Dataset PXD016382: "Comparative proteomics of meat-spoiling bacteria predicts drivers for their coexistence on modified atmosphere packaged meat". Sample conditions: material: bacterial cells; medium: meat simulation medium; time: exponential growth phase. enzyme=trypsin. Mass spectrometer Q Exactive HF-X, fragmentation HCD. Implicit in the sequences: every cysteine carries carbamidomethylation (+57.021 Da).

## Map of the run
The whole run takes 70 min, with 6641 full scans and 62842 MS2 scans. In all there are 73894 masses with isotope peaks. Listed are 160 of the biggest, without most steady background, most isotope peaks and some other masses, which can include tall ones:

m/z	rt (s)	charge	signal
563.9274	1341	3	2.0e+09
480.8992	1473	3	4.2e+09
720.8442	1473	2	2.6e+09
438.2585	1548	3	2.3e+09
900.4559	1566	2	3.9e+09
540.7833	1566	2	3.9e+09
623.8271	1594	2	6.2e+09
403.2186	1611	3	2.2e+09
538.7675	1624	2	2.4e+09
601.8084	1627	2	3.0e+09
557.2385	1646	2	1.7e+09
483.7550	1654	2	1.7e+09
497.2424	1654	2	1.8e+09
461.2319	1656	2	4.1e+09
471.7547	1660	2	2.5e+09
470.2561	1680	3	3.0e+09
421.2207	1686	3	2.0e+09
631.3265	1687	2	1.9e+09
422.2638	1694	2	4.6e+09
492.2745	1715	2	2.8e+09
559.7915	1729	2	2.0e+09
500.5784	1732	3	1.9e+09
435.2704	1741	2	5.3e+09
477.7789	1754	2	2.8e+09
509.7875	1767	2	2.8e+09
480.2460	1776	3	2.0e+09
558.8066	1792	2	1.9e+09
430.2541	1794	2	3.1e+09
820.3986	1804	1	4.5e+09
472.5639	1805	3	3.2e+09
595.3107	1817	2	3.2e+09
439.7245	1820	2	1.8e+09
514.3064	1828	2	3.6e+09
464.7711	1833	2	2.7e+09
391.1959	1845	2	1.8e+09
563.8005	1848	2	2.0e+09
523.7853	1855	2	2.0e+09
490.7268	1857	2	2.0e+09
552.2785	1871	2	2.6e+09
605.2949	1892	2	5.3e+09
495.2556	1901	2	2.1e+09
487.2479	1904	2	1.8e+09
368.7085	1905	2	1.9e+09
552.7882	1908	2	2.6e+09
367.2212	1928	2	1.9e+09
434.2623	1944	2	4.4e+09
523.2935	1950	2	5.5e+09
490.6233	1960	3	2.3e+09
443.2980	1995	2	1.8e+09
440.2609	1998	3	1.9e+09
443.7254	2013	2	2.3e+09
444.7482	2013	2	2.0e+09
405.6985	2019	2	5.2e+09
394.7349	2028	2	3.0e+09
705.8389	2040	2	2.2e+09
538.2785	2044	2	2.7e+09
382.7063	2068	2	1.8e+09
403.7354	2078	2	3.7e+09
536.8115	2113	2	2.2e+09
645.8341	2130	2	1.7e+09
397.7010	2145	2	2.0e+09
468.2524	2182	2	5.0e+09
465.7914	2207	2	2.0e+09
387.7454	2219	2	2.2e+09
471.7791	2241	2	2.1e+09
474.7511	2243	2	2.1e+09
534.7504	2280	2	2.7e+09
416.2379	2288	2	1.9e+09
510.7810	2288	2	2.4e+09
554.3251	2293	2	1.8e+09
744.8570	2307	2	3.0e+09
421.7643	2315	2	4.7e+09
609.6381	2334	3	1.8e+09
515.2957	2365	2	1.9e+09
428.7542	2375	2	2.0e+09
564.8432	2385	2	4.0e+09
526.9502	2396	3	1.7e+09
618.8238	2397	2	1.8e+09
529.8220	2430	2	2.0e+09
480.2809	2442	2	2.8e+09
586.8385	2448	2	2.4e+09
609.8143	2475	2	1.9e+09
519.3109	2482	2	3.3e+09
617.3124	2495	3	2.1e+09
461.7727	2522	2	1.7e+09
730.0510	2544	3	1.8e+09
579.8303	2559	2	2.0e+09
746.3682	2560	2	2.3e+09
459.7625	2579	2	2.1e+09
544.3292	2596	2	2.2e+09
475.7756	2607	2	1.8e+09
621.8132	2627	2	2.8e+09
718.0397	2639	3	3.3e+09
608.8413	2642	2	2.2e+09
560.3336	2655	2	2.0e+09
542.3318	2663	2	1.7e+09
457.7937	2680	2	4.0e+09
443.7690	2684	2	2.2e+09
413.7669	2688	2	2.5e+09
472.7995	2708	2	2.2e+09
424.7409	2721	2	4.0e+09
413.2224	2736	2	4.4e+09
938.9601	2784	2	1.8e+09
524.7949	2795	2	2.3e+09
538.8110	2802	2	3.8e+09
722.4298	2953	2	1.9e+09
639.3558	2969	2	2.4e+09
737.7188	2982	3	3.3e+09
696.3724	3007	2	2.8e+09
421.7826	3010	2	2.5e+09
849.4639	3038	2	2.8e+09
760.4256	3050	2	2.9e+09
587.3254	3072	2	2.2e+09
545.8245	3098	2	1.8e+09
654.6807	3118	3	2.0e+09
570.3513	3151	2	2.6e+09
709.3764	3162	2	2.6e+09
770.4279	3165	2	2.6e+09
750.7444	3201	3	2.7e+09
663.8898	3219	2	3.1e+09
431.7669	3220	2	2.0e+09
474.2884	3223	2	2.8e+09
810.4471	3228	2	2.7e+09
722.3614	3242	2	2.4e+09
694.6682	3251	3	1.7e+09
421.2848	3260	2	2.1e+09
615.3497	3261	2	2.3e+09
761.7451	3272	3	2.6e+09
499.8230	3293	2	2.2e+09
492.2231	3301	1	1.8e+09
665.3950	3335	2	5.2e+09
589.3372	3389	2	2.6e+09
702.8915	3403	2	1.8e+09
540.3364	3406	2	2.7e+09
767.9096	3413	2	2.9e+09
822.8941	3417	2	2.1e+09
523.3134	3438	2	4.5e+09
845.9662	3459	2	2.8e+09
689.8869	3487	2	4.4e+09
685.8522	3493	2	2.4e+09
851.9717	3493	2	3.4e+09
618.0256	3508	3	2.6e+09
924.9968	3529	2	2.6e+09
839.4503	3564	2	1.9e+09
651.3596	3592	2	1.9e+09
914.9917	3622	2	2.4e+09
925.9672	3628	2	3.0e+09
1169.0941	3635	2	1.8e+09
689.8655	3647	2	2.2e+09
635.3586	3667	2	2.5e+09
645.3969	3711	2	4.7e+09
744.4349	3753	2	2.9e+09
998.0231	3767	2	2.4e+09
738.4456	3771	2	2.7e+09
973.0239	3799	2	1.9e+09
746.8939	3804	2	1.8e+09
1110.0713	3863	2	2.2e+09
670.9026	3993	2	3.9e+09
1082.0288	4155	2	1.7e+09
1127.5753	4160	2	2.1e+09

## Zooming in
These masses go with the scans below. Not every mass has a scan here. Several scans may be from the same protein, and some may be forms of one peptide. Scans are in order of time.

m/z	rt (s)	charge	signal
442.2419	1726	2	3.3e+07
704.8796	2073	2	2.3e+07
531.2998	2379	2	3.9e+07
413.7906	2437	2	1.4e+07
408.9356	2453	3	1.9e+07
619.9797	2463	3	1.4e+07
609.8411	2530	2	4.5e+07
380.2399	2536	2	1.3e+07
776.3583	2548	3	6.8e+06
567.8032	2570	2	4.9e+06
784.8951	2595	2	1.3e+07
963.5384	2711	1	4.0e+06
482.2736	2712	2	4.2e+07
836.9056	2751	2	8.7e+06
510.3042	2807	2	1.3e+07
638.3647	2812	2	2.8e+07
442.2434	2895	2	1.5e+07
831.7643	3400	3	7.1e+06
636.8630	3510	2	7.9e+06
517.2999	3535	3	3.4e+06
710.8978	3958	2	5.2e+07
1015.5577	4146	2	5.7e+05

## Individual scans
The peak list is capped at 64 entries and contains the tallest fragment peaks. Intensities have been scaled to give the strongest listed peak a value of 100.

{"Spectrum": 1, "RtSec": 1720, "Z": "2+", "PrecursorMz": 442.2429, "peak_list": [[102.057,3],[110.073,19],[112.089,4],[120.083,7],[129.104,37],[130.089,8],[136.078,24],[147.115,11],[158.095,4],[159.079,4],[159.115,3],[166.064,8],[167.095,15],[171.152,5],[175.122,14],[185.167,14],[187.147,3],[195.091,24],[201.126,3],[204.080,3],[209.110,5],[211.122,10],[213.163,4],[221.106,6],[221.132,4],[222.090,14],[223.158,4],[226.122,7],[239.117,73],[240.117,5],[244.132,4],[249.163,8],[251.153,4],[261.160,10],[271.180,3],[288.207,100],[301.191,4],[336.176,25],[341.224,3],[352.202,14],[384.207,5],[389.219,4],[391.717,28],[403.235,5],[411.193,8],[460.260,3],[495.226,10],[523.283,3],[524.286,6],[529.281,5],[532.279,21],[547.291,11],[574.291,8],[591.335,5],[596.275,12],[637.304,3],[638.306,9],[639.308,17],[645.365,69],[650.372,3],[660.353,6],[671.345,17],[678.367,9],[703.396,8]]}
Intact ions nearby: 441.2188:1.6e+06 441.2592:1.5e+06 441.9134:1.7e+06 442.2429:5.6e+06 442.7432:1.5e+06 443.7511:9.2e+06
Sequences that fit: {"THIEDLR": 0.99}
Peak identities: E immonium = 102.057, H immonium = 110.073, R-NH3 immonium = 112.089, y1-NH3 = 158.095, y1 = 175.122, a2 = 211.122, b2-H2O = 221.106, internal HI-CO = 223.158, b2 = 239.117, internal HI = 251.153, y2-NH3 = 271.180, y2 = 288.207, b3 = 352.202, y6++ = 391.717, y3 = 403.235, internal HIED = 495.226, y4 = 532.279, b5 = 596.275, y5 = 645.365

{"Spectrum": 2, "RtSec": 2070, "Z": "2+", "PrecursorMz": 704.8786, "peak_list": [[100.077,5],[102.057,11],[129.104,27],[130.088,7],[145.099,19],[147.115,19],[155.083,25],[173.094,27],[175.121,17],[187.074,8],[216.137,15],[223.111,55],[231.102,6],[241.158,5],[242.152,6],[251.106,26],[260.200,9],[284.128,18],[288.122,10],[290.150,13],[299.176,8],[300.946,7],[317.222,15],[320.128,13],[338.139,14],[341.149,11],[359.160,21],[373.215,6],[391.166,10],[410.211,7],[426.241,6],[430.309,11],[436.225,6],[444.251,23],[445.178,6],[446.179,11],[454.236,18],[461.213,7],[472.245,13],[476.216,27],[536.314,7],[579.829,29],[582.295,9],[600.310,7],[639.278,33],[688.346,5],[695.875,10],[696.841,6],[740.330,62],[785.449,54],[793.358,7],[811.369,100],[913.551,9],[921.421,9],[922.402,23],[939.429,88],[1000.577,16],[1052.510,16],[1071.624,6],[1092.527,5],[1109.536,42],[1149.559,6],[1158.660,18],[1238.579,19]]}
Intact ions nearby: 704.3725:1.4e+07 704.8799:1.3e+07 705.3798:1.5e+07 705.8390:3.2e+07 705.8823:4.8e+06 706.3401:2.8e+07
Sequences that fit: {"SYSASKPEEIGLK": 0.65, "SYSASKPEELGIK": 0.30}
Peak identities for the leading candidate: E immonium = 102.057, y1-H2O = 129.104, y1-NH3 = 130.088, y1 = 147.115, a2 = 223.111, b2 = 251.106, y2 = 260.200, y3 = 317.222, b3-H2O = 320.128, b3 = 338.139, b4-H2O = 391.166, y4 = 430.309, y10++ = 536.314, y11++ = 579.829, prec-H2O++ = 695.875, y7 = 785.449, y8 = 913.551, y9 = 1000.577, y10 = 1071.624, b10 = 1092.527, b11 = 1149.559, y11 = 1158.660
Likely co-fragmented peptide: ATEGLQATYGEDR, 2+, precursor 705.84. Ions: b2 = 173.094, y1 = 175.121, y2 = 290.150, b4 = 359.160, b5 = 472.245, y4 = 476.216, b6 = 600.310, y5 = 639.278, y6 = 740.330, y7 = 811.369, y8 = 939.429, y9 = 1052.510, y10 = 1109.536, y11 = 1238.579

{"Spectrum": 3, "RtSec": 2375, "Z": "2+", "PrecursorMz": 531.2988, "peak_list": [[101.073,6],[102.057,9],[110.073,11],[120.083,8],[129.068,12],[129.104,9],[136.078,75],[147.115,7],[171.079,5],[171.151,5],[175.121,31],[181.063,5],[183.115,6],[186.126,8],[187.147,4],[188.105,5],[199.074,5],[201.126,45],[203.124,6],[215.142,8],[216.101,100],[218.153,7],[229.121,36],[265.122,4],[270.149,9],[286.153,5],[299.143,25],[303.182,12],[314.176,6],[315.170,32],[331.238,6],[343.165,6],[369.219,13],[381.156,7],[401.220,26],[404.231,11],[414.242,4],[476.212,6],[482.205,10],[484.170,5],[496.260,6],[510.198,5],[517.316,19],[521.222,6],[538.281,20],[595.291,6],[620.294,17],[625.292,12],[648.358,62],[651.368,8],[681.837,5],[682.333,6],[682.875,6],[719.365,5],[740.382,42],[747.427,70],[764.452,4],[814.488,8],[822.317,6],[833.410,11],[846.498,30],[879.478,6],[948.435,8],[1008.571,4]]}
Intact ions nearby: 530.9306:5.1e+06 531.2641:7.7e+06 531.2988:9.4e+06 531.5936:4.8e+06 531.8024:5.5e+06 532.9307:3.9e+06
Sequences that fit: {"TNVVMLTQR": 0.99}
Peak identities: Q immonium = 101.073, y1 = 175.121, a2 = 188.105, b2-NH3 = 199.074, b2 = 216.101, y2-NH3 = 286.153, y2 = 303.182, b3 = 315.170, y3 = 404.231, b4 = 414.242, y4 = 517.316, y5 = 648.358, y6 = 747.427, y7 = 846.498
Likely co-fragmented peptide: YYEEQDLIHPER, 3+, precursor 531.26. Ions: y3 = 401.220, y4 = 538.281, y5 = 651.368, y6 = 764.452, y7 = 879.478

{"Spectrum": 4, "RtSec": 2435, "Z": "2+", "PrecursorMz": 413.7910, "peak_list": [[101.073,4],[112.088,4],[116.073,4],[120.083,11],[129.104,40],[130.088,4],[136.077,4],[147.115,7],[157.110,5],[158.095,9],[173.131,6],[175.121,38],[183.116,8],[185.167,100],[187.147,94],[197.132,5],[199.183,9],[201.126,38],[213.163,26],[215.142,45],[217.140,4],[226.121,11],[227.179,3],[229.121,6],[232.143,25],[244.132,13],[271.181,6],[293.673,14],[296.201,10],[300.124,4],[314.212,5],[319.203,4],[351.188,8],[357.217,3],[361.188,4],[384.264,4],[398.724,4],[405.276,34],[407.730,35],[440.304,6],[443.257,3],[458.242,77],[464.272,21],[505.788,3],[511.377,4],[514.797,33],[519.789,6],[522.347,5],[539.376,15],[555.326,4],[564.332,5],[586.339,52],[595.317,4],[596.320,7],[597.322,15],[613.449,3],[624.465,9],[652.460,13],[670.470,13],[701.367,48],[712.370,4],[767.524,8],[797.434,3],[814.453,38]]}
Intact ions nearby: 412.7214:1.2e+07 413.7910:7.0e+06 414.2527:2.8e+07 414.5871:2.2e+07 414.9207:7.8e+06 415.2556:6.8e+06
Sequences that fit: {"RGLLVLR": 0.90}
Peak identities: R-NH3 immonium = 112.088, y1-H2O = 157.110, y1-NH3 = 158.095, y1 = 175.121, y2-NH3 = 271.181, prec-NH3++ = 405.276, b4 = 440.304, a5 = 511.377, b5-NH3 = 522.347, b5 = 539.376, y5 = 613.449, a6 = 624.465, b6 = 652.460, y6 = 670.470
Likely co-fragmented peptide: IVTLLDKPEGR, 3+, precursor 414.25. Ions: b2 = 213.163, y2 = 232.143, b3 = 314.212, y3 = 361.188, y4 = 458.242, y5 = 586.339, y6 = 701.367, y7 = 814.453

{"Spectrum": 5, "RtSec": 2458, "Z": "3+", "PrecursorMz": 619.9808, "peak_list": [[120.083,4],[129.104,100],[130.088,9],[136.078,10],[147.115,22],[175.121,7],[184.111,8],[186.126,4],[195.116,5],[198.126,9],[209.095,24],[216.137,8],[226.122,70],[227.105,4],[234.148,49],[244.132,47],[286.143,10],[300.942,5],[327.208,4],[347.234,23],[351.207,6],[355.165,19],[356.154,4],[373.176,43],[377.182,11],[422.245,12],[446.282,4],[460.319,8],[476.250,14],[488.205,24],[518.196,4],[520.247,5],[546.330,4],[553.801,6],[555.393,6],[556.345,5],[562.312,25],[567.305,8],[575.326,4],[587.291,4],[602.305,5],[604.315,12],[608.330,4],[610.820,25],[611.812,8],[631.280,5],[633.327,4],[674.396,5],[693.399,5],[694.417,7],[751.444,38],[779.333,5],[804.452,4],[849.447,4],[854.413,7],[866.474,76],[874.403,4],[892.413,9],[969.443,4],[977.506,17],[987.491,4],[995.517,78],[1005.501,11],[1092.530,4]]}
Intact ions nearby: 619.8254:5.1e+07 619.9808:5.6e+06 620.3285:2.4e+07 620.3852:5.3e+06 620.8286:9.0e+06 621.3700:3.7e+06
Sequences that fit: {"GKEFIVNTDSYQVSDR": 0.90}
Peak identities: F immonium = 120.083, Y immonium = 136.078, y1 = 175.121, b2 = 186.126, y3 = 377.182, y4 = 476.250, b5 = 575.326, y5-NH3 = 587.291, y5 = 604.315, b6 = 674.396, y7 = 854.413, y8 = 969.443, b9-NH3 = 987.491

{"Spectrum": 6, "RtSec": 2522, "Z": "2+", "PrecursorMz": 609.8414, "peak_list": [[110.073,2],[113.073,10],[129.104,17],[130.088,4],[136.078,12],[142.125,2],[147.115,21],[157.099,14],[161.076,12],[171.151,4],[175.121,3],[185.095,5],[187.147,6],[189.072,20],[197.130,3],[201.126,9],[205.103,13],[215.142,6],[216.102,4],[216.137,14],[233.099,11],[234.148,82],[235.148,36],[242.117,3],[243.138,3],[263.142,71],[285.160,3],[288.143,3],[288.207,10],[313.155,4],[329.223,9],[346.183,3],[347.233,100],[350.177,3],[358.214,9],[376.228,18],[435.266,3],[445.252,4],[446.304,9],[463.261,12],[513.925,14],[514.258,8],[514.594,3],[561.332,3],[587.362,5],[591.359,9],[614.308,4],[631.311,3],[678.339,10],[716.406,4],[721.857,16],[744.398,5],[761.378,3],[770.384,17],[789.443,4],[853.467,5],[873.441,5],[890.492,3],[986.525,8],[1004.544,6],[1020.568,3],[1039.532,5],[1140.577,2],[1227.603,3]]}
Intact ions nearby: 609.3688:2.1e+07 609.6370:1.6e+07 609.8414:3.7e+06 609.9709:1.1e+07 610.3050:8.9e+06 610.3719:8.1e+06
Sequences that fit: {"LTNTDITALEK": 0.90}
Peak identities: y1-H2O = 129.104, y1-NH3 = 130.088, y1 = 147.115, a2 = 187.147, b2-H2O = 197.130, b2 = 215.142, y5 = 561.332, y7 = 789.443, y8 = 890.492, y9-H2O = 986.525, y9 = 1004.544
Likely co-fragmented peptide: GMVPSGASTGEHEAVELR, 3+, precursor 609.64. Ions: y1 = 175.121, b2 = 189.072, b3 = 288.143, y2 = 288.207, y5 = 587.362, y6 = 716.406, y7 = 853.467, y9 = 1039.532, y10 = 1140.577

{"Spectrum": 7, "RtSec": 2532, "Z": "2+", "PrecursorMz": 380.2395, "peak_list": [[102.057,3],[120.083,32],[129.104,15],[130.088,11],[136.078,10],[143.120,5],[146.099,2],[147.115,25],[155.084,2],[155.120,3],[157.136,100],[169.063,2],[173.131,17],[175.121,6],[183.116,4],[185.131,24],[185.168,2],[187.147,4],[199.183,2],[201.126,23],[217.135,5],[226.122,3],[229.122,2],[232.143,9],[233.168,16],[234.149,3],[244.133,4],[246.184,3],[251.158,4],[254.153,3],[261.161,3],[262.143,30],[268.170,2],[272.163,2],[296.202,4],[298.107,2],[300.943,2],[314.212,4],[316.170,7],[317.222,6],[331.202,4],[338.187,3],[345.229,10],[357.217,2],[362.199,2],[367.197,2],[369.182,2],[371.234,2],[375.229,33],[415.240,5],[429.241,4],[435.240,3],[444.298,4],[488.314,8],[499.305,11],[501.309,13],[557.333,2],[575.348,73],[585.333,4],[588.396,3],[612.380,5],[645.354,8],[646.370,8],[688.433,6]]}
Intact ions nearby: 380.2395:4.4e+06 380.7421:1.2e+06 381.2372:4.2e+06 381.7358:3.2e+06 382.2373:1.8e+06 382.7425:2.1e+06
Sequences that fit: {"ALSILDK": 0.99}
Peak identities: y1-H2O = 129.104, y1-NH3 = 130.088, y1 = 147.115, a2 = 157.136, internal LS-CO = 173.131, internal LS-H2O = 183.116, b2 = 185.131, internal LS = 201.126, internal LD = 229.122, y2-H2O = 244.133, b3-H2O = 254.153, y2 = 262.143, b3 = 272.163, internal LSI-H2O = 296.202, internal LSI = 314.212, y3-H2O = 357.217, prec-H2O++ = 371.234, y3 = 375.229, internal SILD = 429.241, y4 = 488.314, y5-H2O = 557.333, y5 = 575.348, y6 = 688.433

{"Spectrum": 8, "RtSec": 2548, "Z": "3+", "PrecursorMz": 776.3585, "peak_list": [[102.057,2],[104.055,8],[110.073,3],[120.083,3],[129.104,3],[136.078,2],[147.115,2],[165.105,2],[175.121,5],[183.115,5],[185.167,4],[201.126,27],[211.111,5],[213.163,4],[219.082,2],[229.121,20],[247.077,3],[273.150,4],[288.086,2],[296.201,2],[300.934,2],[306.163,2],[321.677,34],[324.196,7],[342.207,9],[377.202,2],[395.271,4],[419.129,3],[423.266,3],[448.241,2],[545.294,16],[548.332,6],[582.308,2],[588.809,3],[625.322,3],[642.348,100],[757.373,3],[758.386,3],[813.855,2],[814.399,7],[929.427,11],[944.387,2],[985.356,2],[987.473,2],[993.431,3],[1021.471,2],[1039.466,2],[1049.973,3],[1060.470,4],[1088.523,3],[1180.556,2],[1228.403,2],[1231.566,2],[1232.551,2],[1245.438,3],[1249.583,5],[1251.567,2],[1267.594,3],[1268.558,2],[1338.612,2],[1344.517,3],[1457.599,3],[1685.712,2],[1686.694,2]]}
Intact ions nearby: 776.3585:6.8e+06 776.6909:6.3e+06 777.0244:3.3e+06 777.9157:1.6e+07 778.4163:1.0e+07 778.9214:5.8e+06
Sequences that fit: {"EVLVEMHGNNGSMDGDPPAAMR": 0.99}
Peak identities: a1 = 102.057, M immonium = 104.055, H immonium = 110.073, y1 = 175.121, internal VL-CO = 185.167, a2 = 201.126, b2-H2O = 211.111, internal VL = 213.163, internal SM = 219.082, b2 = 229.121, internal MD = 247.077, y5++ = 273.150, internal DGD = 288.086, y2 = 306.163, y6++ = 321.677, b3-H2O = 324.196, b3 = 342.207, y3 = 377.202, internal MDGD = 419.129, b4-H2O = 423.266, y4 = 448.241, y5 = 545.294, y6-NH3 = 625.322, y6 = 642.348, y7 = 757.373, y16++ = 813.855, y8 = 814.399, y9 = 929.427, y19++ = 993.431, y20++ = 1049.973, y10 = 1060.470, b11 = 1180.556, b12-H2O = 1249.583, b12 = 1267.594, b16 = 1685.712

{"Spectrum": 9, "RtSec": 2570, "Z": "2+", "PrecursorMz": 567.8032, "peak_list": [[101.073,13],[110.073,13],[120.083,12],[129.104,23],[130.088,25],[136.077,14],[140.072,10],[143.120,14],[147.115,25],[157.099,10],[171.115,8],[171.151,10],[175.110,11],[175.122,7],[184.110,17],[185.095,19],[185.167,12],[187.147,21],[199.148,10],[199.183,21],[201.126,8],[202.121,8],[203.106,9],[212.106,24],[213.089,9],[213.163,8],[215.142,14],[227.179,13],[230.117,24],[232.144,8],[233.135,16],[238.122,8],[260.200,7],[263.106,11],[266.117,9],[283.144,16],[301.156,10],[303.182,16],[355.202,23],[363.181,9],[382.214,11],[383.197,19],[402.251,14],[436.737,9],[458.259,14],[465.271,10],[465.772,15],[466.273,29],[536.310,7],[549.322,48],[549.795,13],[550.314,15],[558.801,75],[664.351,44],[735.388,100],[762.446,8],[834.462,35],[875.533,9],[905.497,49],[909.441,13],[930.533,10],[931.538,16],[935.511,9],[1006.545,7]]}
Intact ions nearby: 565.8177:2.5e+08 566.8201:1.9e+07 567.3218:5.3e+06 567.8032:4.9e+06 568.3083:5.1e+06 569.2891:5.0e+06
Sequences that fit: {"QTAVADFVAGR": 0.90}
Peak identities: a1 = 101.073, F immonium = 120.083, internal AV-CO = 143.120, internal AV = 171.115, y1 = 175.122, a2 = 202.121, b2-H2O = 212.106, b2-NH3 = 213.089, b2 = 230.117, y2 = 232.144, internal DF = 263.106, b3-H2O = 283.144, b3 = 301.156, y3 = 303.182, b4-H2O = 382.214, b4-NH3 = 383.197, y4 = 402.251, y5 = 549.322, prec-H2O++ = 558.801, y6 = 664.351, y7 = 735.388, y8 = 834.462, y9 = 905.497, y10 = 1006.545

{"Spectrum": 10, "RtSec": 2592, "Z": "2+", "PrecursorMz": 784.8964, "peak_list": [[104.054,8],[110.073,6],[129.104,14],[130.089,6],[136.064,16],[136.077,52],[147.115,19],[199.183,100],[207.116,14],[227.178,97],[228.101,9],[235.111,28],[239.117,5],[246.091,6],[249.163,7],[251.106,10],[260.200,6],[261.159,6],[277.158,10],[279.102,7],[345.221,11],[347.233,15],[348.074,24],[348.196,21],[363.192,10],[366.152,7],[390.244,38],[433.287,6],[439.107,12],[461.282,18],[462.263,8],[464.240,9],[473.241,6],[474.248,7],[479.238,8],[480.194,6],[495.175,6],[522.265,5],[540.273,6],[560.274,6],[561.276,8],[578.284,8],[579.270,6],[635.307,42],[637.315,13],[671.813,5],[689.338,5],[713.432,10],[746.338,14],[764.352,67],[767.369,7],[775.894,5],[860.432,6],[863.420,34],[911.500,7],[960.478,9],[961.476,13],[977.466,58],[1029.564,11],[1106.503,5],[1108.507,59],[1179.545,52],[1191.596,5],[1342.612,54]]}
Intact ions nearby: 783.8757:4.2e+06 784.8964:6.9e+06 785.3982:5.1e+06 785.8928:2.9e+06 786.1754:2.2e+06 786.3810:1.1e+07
Sequences that fit: {"ILYAMNVEGNTSEK": 0.99}
Peak identities: M immonium = 104.054, y1-H2O = 129.104, y1-NH3 = 130.089, Y immonium = 136.077, y1 = 147.115, a2 = 199.183, internal YA-CO = 207.116, b2 = 227.178, internal YA = 235.111, internal LY-CO = 249.163, internal LY = 277.158, internal LYA = 348.196, y3 = 363.192, internal YAM = 366.152, b3 = 390.244, a4 = 433.287, b4 = 461.282, y4 = 464.240, internal LYAM = 479.238, internal YAMN = 480.194, y5-H2O = 560.274, y5 = 578.284, y6 = 635.307, y12++ = 671.813, b6-NH3 = 689.338, y7-H2O = 746.338, y7 = 764.352, prec-H2O++ = 775.894, y8 = 863.420, y9 = 977.466, y10 = 1108.507, y11 = 1179.545, y12 = 1342.612

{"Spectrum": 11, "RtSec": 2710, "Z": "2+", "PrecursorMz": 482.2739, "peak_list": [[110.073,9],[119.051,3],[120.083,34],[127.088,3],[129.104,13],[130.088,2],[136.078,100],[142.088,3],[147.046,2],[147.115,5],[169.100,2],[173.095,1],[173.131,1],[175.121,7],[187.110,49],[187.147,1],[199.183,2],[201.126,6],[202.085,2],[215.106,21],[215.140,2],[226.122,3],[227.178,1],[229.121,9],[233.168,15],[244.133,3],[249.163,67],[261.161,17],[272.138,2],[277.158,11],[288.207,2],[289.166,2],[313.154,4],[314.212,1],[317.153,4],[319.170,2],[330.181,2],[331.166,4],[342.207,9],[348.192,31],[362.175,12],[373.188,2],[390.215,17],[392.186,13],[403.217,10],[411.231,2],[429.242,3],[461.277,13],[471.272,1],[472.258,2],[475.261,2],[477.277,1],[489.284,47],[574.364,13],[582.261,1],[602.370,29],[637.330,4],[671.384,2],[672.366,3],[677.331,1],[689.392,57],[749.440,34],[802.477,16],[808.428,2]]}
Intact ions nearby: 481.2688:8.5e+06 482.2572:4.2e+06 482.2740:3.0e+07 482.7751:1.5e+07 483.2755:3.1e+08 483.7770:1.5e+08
Sequences that fit: {"DVFLVTNR": 0.99}
Peak identities: F immonium = 120.083, y1 = 175.121, a2 = 187.110, b2 = 215.106, y2-NH3 = 272.138, y2 = 289.166, internal LVT = 314.212, b3 = 362.175, y3-NH3 = 373.188, y3 = 390.215, y4-H2O = 471.272, y4-NH3 = 472.258, b4 = 475.261, y4 = 489.284, y5 = 602.370, y6 = 749.440
Likely co-fragmented peptide: DDLHTLLPHPMR, 3+, precursor 482.26. Ions: y3 = 403.217, b5 = 582.261, y5 = 637.330, b7 = 808.428

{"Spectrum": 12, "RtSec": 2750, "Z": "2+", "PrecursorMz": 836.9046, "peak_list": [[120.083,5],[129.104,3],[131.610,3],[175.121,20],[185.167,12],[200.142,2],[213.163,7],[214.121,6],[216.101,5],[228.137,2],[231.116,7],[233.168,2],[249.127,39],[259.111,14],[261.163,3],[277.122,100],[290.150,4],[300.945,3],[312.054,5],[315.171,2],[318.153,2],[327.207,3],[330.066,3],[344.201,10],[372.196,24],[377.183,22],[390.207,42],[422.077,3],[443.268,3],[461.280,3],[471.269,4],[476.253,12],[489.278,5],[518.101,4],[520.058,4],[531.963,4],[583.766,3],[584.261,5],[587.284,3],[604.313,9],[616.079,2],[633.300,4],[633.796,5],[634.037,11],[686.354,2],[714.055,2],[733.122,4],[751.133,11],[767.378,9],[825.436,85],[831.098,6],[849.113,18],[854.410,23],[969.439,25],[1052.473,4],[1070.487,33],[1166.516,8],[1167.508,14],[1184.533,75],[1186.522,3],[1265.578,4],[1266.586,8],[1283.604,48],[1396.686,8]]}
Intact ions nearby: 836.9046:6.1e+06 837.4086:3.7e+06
Relative to scan 5, the neutral mass is about 185.13 Da lighter. Recurring here: that scan's y1, y3, y4, y5, y7 and y8. Moved by the same mass: scan 5's b5 to 390.207 (b3 here), b6 to 489.278 (b4 here).
Sequences that fit: {"EFIVNTDSYQVSDR": 0.99}
Peak identities: F immonium = 120.083, y1 = 175.121, internal IV-CO = 185.167, internal QV-CO = 200.142, internal IV = 213.163, internal VN = 214.121, internal NT = 216.101, internal QV = 228.137, internal FI-CO = 233.168, a2 = 249.127, b2-H2O = 259.111, internal FI = 261.163, b2 = 277.122, y2 = 290.150, internal VNT = 315.171, internal IVN = 327.207, b3-H2O = 372.196, y3 = 377.183, b3 = 390.207, a4 = 461.280, b4-H2O = 471.269, y4 = 476.253, b4 = 489.278, y10-H2O++ = 583.766, y10-NH3++ = 584.261, y5-NH3 = 587.284, y5 = 604.313, y11-H2O++ = 633.300, y11-NH3++ = 633.796, b6-H2O = 686.354, y6 = 767.378, y7 = 854.410, y8 = 969.439, b9-NH3 = 1052.473, y9 = 1070.487, y10-H2O = 1166.516, y10-NH3 = 1167.508, y10 = 1184.533, y11-NH3 = 1266.586, y11 = 1283.604, y12 = 1396.686

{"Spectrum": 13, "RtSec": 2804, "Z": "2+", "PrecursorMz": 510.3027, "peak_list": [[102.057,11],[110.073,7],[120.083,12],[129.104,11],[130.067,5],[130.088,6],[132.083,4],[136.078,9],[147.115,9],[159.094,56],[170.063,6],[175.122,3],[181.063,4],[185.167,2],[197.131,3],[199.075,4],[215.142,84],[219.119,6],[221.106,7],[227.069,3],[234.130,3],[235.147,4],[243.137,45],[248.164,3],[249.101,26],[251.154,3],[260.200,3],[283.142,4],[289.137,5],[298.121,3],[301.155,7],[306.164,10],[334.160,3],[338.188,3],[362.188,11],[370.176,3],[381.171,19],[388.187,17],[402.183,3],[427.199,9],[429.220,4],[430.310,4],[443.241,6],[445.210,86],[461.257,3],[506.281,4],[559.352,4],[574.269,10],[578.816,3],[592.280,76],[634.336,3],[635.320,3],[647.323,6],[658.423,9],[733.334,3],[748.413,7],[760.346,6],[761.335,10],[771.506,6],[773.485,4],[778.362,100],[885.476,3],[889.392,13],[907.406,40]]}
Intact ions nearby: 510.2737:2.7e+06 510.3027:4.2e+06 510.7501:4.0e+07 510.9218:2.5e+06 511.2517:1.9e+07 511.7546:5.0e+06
Sequences that fit: {"(pyro)-QHIVEGLIK": 0.90}
Peak identities: E immonium = 102.057, H immonium = 110.073, y1-H2O = 129.104, y1-NH3 = 130.088, y1 = 147.115, a2 = 221.106, b2 = 249.101, y2 = 260.200, b3 = 362.188, y4 = 430.310, b4 = 461.257, y5 = 559.352, b6 = 647.323, y6 = 658.423, y7 = 771.506

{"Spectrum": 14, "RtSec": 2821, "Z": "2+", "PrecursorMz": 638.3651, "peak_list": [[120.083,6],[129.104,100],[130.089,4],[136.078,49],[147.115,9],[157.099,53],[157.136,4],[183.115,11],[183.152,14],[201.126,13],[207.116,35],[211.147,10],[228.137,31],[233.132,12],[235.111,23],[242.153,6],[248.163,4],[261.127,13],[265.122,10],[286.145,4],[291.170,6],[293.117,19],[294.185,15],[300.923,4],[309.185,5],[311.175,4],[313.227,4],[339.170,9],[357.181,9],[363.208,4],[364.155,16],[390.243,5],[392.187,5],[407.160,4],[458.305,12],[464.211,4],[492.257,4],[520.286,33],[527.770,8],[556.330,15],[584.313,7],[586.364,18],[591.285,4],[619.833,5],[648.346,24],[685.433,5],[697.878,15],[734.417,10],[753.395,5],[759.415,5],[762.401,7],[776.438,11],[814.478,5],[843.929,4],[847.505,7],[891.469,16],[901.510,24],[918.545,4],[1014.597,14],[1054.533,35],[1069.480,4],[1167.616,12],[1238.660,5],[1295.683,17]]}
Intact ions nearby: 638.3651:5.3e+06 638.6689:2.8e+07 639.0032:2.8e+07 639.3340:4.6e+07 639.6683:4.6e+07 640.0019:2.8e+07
Sequences that fit: {"YPLSEVPVVGSK as its M+1 isotope": 0.99}
Peak identities: y1-H2O = 129.104, y1-NH3 = 130.089, Y immonium = 136.078, y1 = 147.115, a2 = 233.132, b2 = 261.127, y3 = 291.170, y4 = 390.243, y11++ = 556.330, y6 = 586.364, y7 = 685.433, y8 = 814.478, y9 = 901.510, y10 = 1014.597

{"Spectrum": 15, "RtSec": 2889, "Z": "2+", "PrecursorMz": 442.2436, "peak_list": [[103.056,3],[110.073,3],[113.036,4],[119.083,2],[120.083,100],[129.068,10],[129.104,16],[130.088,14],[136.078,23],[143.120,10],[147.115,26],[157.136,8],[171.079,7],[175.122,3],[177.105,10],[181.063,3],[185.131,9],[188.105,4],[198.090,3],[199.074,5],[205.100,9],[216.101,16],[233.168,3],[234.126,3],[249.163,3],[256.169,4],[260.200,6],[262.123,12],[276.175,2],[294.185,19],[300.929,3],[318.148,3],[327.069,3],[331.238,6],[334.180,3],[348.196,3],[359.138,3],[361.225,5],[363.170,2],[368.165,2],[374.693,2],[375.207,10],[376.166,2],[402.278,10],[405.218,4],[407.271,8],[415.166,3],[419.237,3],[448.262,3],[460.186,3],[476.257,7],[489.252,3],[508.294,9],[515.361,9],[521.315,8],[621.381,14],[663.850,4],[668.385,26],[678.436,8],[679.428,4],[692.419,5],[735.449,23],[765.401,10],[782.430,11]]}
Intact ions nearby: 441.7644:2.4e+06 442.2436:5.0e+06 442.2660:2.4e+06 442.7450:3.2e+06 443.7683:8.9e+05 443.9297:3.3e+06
Sequences that fit: {"TNFNLFK": 0.99}
Peak identities: F immonium = 120.083, y1-H2O = 129.104, y1-NH3 = 130.088, y1 = 147.115, a2 = 188.105, b2-H2O = 198.090, b2-NH3 = 199.074, b2 = 216.101, internal NF-CO = 234.126, internal NF = 262.123, y2-H2O = 276.175, y2 = 294.185, b3 = 363.170, internal FNL = 375.207, internal NFN = 376.166, y3 = 407.271, b4-NH3 = 460.186, internal NFNL = 489.252, y4 = 521.315, y5 = 668.385, y6-NH3 = 765.401, y6 = 782.430

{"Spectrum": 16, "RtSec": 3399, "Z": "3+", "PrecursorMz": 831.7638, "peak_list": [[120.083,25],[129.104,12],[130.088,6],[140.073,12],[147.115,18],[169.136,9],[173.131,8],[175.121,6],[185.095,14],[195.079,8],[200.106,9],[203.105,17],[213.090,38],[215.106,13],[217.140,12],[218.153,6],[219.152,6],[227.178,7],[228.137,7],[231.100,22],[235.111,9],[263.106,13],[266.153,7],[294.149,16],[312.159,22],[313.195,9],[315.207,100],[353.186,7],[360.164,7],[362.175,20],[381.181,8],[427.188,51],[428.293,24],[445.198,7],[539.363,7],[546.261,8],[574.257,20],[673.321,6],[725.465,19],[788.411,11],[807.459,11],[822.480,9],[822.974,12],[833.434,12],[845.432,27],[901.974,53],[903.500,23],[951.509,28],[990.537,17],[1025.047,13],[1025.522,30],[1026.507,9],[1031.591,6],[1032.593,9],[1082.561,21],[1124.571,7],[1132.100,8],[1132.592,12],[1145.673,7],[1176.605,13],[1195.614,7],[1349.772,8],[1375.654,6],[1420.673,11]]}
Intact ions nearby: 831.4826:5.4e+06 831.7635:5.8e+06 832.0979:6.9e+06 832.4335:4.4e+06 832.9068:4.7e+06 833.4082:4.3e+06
Sequences that fit: {"ETVDFVLNFDDTDKEPTVLPAK": 0.99}
Peak identities: F immonium = 120.083, y1-H2O = 129.104, y1-NH3 = 130.088, y1 = 147.115, a2 = 203.105, b2-H2O = 213.090, internal VD = 215.106, y2 = 218.153, internal LN = 228.137, b2 = 231.100, internal DF-CO = 235.111, internal DF = 263.106, b3-H2O = 312.159, y3 = 315.207, internal VDF = 362.175, b4-H2O = 427.188, y4 = 428.293, b4 = 445.198, b5-H2O = 574.257, y7 = 725.465, y14++ = 788.411, y15++ = 845.432, y16++ = 901.974, y17++ = 951.509, y18++ = 1025.047, y19++ = 1082.561, y20++ = 1132.100, y20++ 13C = 1132.592

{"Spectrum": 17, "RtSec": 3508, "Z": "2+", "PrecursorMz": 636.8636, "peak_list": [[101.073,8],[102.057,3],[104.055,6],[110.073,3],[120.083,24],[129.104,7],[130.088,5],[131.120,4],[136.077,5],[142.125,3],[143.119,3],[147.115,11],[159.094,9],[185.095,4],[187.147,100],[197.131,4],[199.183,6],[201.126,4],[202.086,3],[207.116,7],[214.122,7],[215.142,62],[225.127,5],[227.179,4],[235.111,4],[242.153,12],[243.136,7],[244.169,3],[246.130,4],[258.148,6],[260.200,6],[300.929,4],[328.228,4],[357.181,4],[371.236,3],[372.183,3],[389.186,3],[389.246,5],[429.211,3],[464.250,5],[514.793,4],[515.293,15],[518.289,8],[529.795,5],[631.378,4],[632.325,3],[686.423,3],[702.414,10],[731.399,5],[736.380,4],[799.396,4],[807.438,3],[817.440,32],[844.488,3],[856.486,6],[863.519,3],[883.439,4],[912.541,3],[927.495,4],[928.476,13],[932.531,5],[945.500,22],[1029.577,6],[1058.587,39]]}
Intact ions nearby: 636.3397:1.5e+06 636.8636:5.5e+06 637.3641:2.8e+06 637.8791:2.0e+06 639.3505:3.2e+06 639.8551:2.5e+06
Sequences that fit: {"TIIQDAIEELK": 0.99}
Peak identities: Q immonium = 101.073, E immonium = 102.057, y1-H2O = 129.104, y1-NH3 = 130.088, y1 = 147.115, a2 = 187.147, b2-H2O = 197.131, internal II-CO = 199.183, b2 = 215.142, internal IE-H2O = 225.127, internal II = 227.179, internal IQ = 242.153, internal IE = 243.136, y2 = 260.200, b3 = 328.228, internal IQD = 357.181, y3-H2O = 371.236, internal IEE = 372.183, y3 = 389.246, y8-H2O++ = 464.250, y4 = 518.289, y9++ = 529.795, y5 = 631.378, y6 = 702.414, y7 = 817.440, y8-H2O = 927.495, y8-NH3 = 928.476, y8 = 945.500, y9 = 1058.587

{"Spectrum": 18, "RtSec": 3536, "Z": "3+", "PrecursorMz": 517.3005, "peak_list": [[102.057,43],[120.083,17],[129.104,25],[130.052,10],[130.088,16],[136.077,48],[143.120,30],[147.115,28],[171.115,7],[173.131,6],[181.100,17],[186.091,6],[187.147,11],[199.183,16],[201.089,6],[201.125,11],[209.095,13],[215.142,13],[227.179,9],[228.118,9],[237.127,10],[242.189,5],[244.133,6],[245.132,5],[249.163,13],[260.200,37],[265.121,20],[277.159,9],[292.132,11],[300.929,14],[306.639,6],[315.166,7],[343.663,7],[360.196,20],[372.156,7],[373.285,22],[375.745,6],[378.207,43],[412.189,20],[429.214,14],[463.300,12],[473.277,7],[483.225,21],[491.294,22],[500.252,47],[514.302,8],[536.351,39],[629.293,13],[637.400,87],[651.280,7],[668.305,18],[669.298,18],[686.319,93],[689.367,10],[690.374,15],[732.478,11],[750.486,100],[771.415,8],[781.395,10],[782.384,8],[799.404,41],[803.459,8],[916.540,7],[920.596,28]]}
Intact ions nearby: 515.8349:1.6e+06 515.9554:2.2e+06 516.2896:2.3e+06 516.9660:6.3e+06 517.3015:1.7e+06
Sequences that fit: {"KDANAEGILTYLLK as its M+1 isotope": 0.99}
Peak identities: E immonium = 102.057, y1-H2O = 129.104, y1-NH3 = 130.088, Y immonium = 136.077, internal GI-CO = 143.120, y1 = 147.115, internal GI = 171.115, internal AN = 186.091, y3++ = 187.147, internal IL-CO = 199.183, internal AE = 201.089, internal LT = 215.142, internal IL = 227.179, internal TY-CO = 237.127, y2-H2O = 242.189, b2 = 244.133, internal YL-CO = 249.163, y2 = 260.200, internal TY = 265.121, internal YL = 277.159, b6-NH3++ = 306.639, b3 = 315.166, b7++ = 343.663, internal LTY-H2O = 360.196, internal DANA = 372.156, y3 = 373.285, y6++ = 375.745, internal LTY = 378.207, b4-NH3 = 412.189, b4 = 429.214, b5-NH3 = 483.225, internal ILTY = 491.294, b5 = 500.252, y4 = 536.351, b6 = 629.293, y5 = 637.400, b7-H2O = 668.305, b7-NH3 = 669.298, b7 = 686.319, y6-H2O = 732.478, y6 = 750.486, b8-H2O = 781.395, b8-NH3 = 782.384, b8 = 799.404, y8 = 920.596

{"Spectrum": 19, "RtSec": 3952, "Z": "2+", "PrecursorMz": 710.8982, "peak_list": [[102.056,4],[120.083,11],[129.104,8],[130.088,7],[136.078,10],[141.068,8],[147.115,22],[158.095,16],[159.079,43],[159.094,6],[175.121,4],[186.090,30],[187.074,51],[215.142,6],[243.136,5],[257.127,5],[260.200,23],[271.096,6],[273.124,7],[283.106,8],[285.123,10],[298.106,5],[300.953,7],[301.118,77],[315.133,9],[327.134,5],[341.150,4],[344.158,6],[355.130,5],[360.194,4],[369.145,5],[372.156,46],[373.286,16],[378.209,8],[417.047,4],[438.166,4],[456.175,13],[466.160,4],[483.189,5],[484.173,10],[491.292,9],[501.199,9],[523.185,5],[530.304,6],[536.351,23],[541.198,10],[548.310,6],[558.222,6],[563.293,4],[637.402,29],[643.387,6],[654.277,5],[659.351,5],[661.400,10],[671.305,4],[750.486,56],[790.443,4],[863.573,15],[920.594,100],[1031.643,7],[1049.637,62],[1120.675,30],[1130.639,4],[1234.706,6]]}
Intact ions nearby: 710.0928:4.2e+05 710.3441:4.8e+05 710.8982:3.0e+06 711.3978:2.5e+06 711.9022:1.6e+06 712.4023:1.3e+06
Sequences that fit: {"DANAEGILTYLLK": 0.99}
Peak identities: E immonium = 102.056, y1-H2O = 129.104, y1-NH3 = 130.088, Y immonium = 136.078, y1 = 147.115, internal AN-CO = 158.095, a2 = 159.079, internal AN = 186.090, b2 = 187.074, internal LT = 215.142, internal ANA = 257.127, y2 = 260.200, a3 = 273.124, b3-H2O = 283.106, b3 = 301.118, internal NAE = 315.133, b4-NH3 = 355.130, internal LTY-H2O = 360.194, b4 = 372.156, y3 = 373.286, internal LTY = 378.209, b5-H2O = 483.189, b5-NH3 = 484.173, internal ILTY = 491.292, b5 = 501.199, y4 = 536.351, b6-NH3 = 541.198, b6 = 558.222, y5 = 637.402, b7-NH3 = 654.277, b7 = 671.305, y6 = 750.486, y7 = 863.573, y8 = 920.594, y9 = 1049.637, y10 = 1120.675

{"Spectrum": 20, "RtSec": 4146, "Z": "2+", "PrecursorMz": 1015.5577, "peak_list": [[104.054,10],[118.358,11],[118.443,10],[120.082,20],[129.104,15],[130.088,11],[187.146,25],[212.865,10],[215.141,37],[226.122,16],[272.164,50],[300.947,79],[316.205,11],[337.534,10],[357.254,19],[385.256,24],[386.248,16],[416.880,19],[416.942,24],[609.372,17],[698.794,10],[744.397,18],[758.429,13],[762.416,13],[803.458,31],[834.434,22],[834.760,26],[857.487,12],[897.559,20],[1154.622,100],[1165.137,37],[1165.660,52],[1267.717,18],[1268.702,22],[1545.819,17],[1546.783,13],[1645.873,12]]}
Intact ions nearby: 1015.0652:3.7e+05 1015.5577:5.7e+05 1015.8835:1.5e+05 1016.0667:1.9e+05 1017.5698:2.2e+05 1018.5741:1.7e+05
Sequences that fit: {"TIGLVDYLPEATFTFITK as its M+1 isotope": 0.90}
Peak identities: F immonium = 120.082, y1-H2O = 129.104, y1-NH3 = 130.088, a2 = 187.146, b2 = 215.141, b3 = 272.164, a4 = 357.254, b4 = 385.256, y5 = 609.372, b7-H2O = 744.397, b7 = 762.416, y7 = 857.487, y10 = 1154.622, y11 = 1267.717, y13 = 1545.819

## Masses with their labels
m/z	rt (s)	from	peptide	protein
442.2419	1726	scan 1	THIEDLR	parC
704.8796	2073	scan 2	SYSASKPEEIGLK (I or L uncertain)	parC
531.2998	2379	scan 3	TNVVMLTQR	parC
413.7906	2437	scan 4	RGLLVLR	parC
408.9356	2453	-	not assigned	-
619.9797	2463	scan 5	GKEFIVNTDSYQVSDR	parC
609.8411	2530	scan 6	LTNTDITALEK	parC
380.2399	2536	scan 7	ALSILDK	parC
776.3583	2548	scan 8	EVLVEMHGNNGSMDGDPPAAMR	parC
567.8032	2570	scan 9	QTAVADFVAGR	parC
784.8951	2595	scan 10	ILYAMNVEGNTSEK	parC
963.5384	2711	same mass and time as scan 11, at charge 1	DVFLVTNR	parC
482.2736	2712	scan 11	DVFLVTNR	parC
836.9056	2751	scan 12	EFIVNTDSYQVSDR	parC
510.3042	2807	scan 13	(pyro)-QHIVEGLIK	parC
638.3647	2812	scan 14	YPLSEVPVVGSK as its M+1 isotope	parC
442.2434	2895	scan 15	TNFNLFK	parC
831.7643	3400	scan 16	ETVDFVLNFDDTDKEPTVLPAK	parC
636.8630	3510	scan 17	TIIQDAIEELK	parC
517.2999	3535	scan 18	KDANAEGILTYLLK as its M+1 isotope	parC
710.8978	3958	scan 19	DANAEGILTYLLK	parC
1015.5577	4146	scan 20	TIGLVDYLPEATFTFITK as its M+1 isotope	parC

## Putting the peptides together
- Scans 1, 2, 3, 4, 5, 6, 7, 8, 9, 10, 11, 12, 13, 14, 15, 16, 17, 18, 19 and 20: 20 peptides of DNA topoisomerase 4 subunit A (parC, A0AAW9JUK9). These scans cover residues 47-60, 99-120, 140-161, 245-251, 307-320, 364-370, 375-390, 430-440, 483-493, 522-534, 595-612, 618-628, 660-667, 673-684, 712-720, 739-745 and 773-788 of its 823 residues.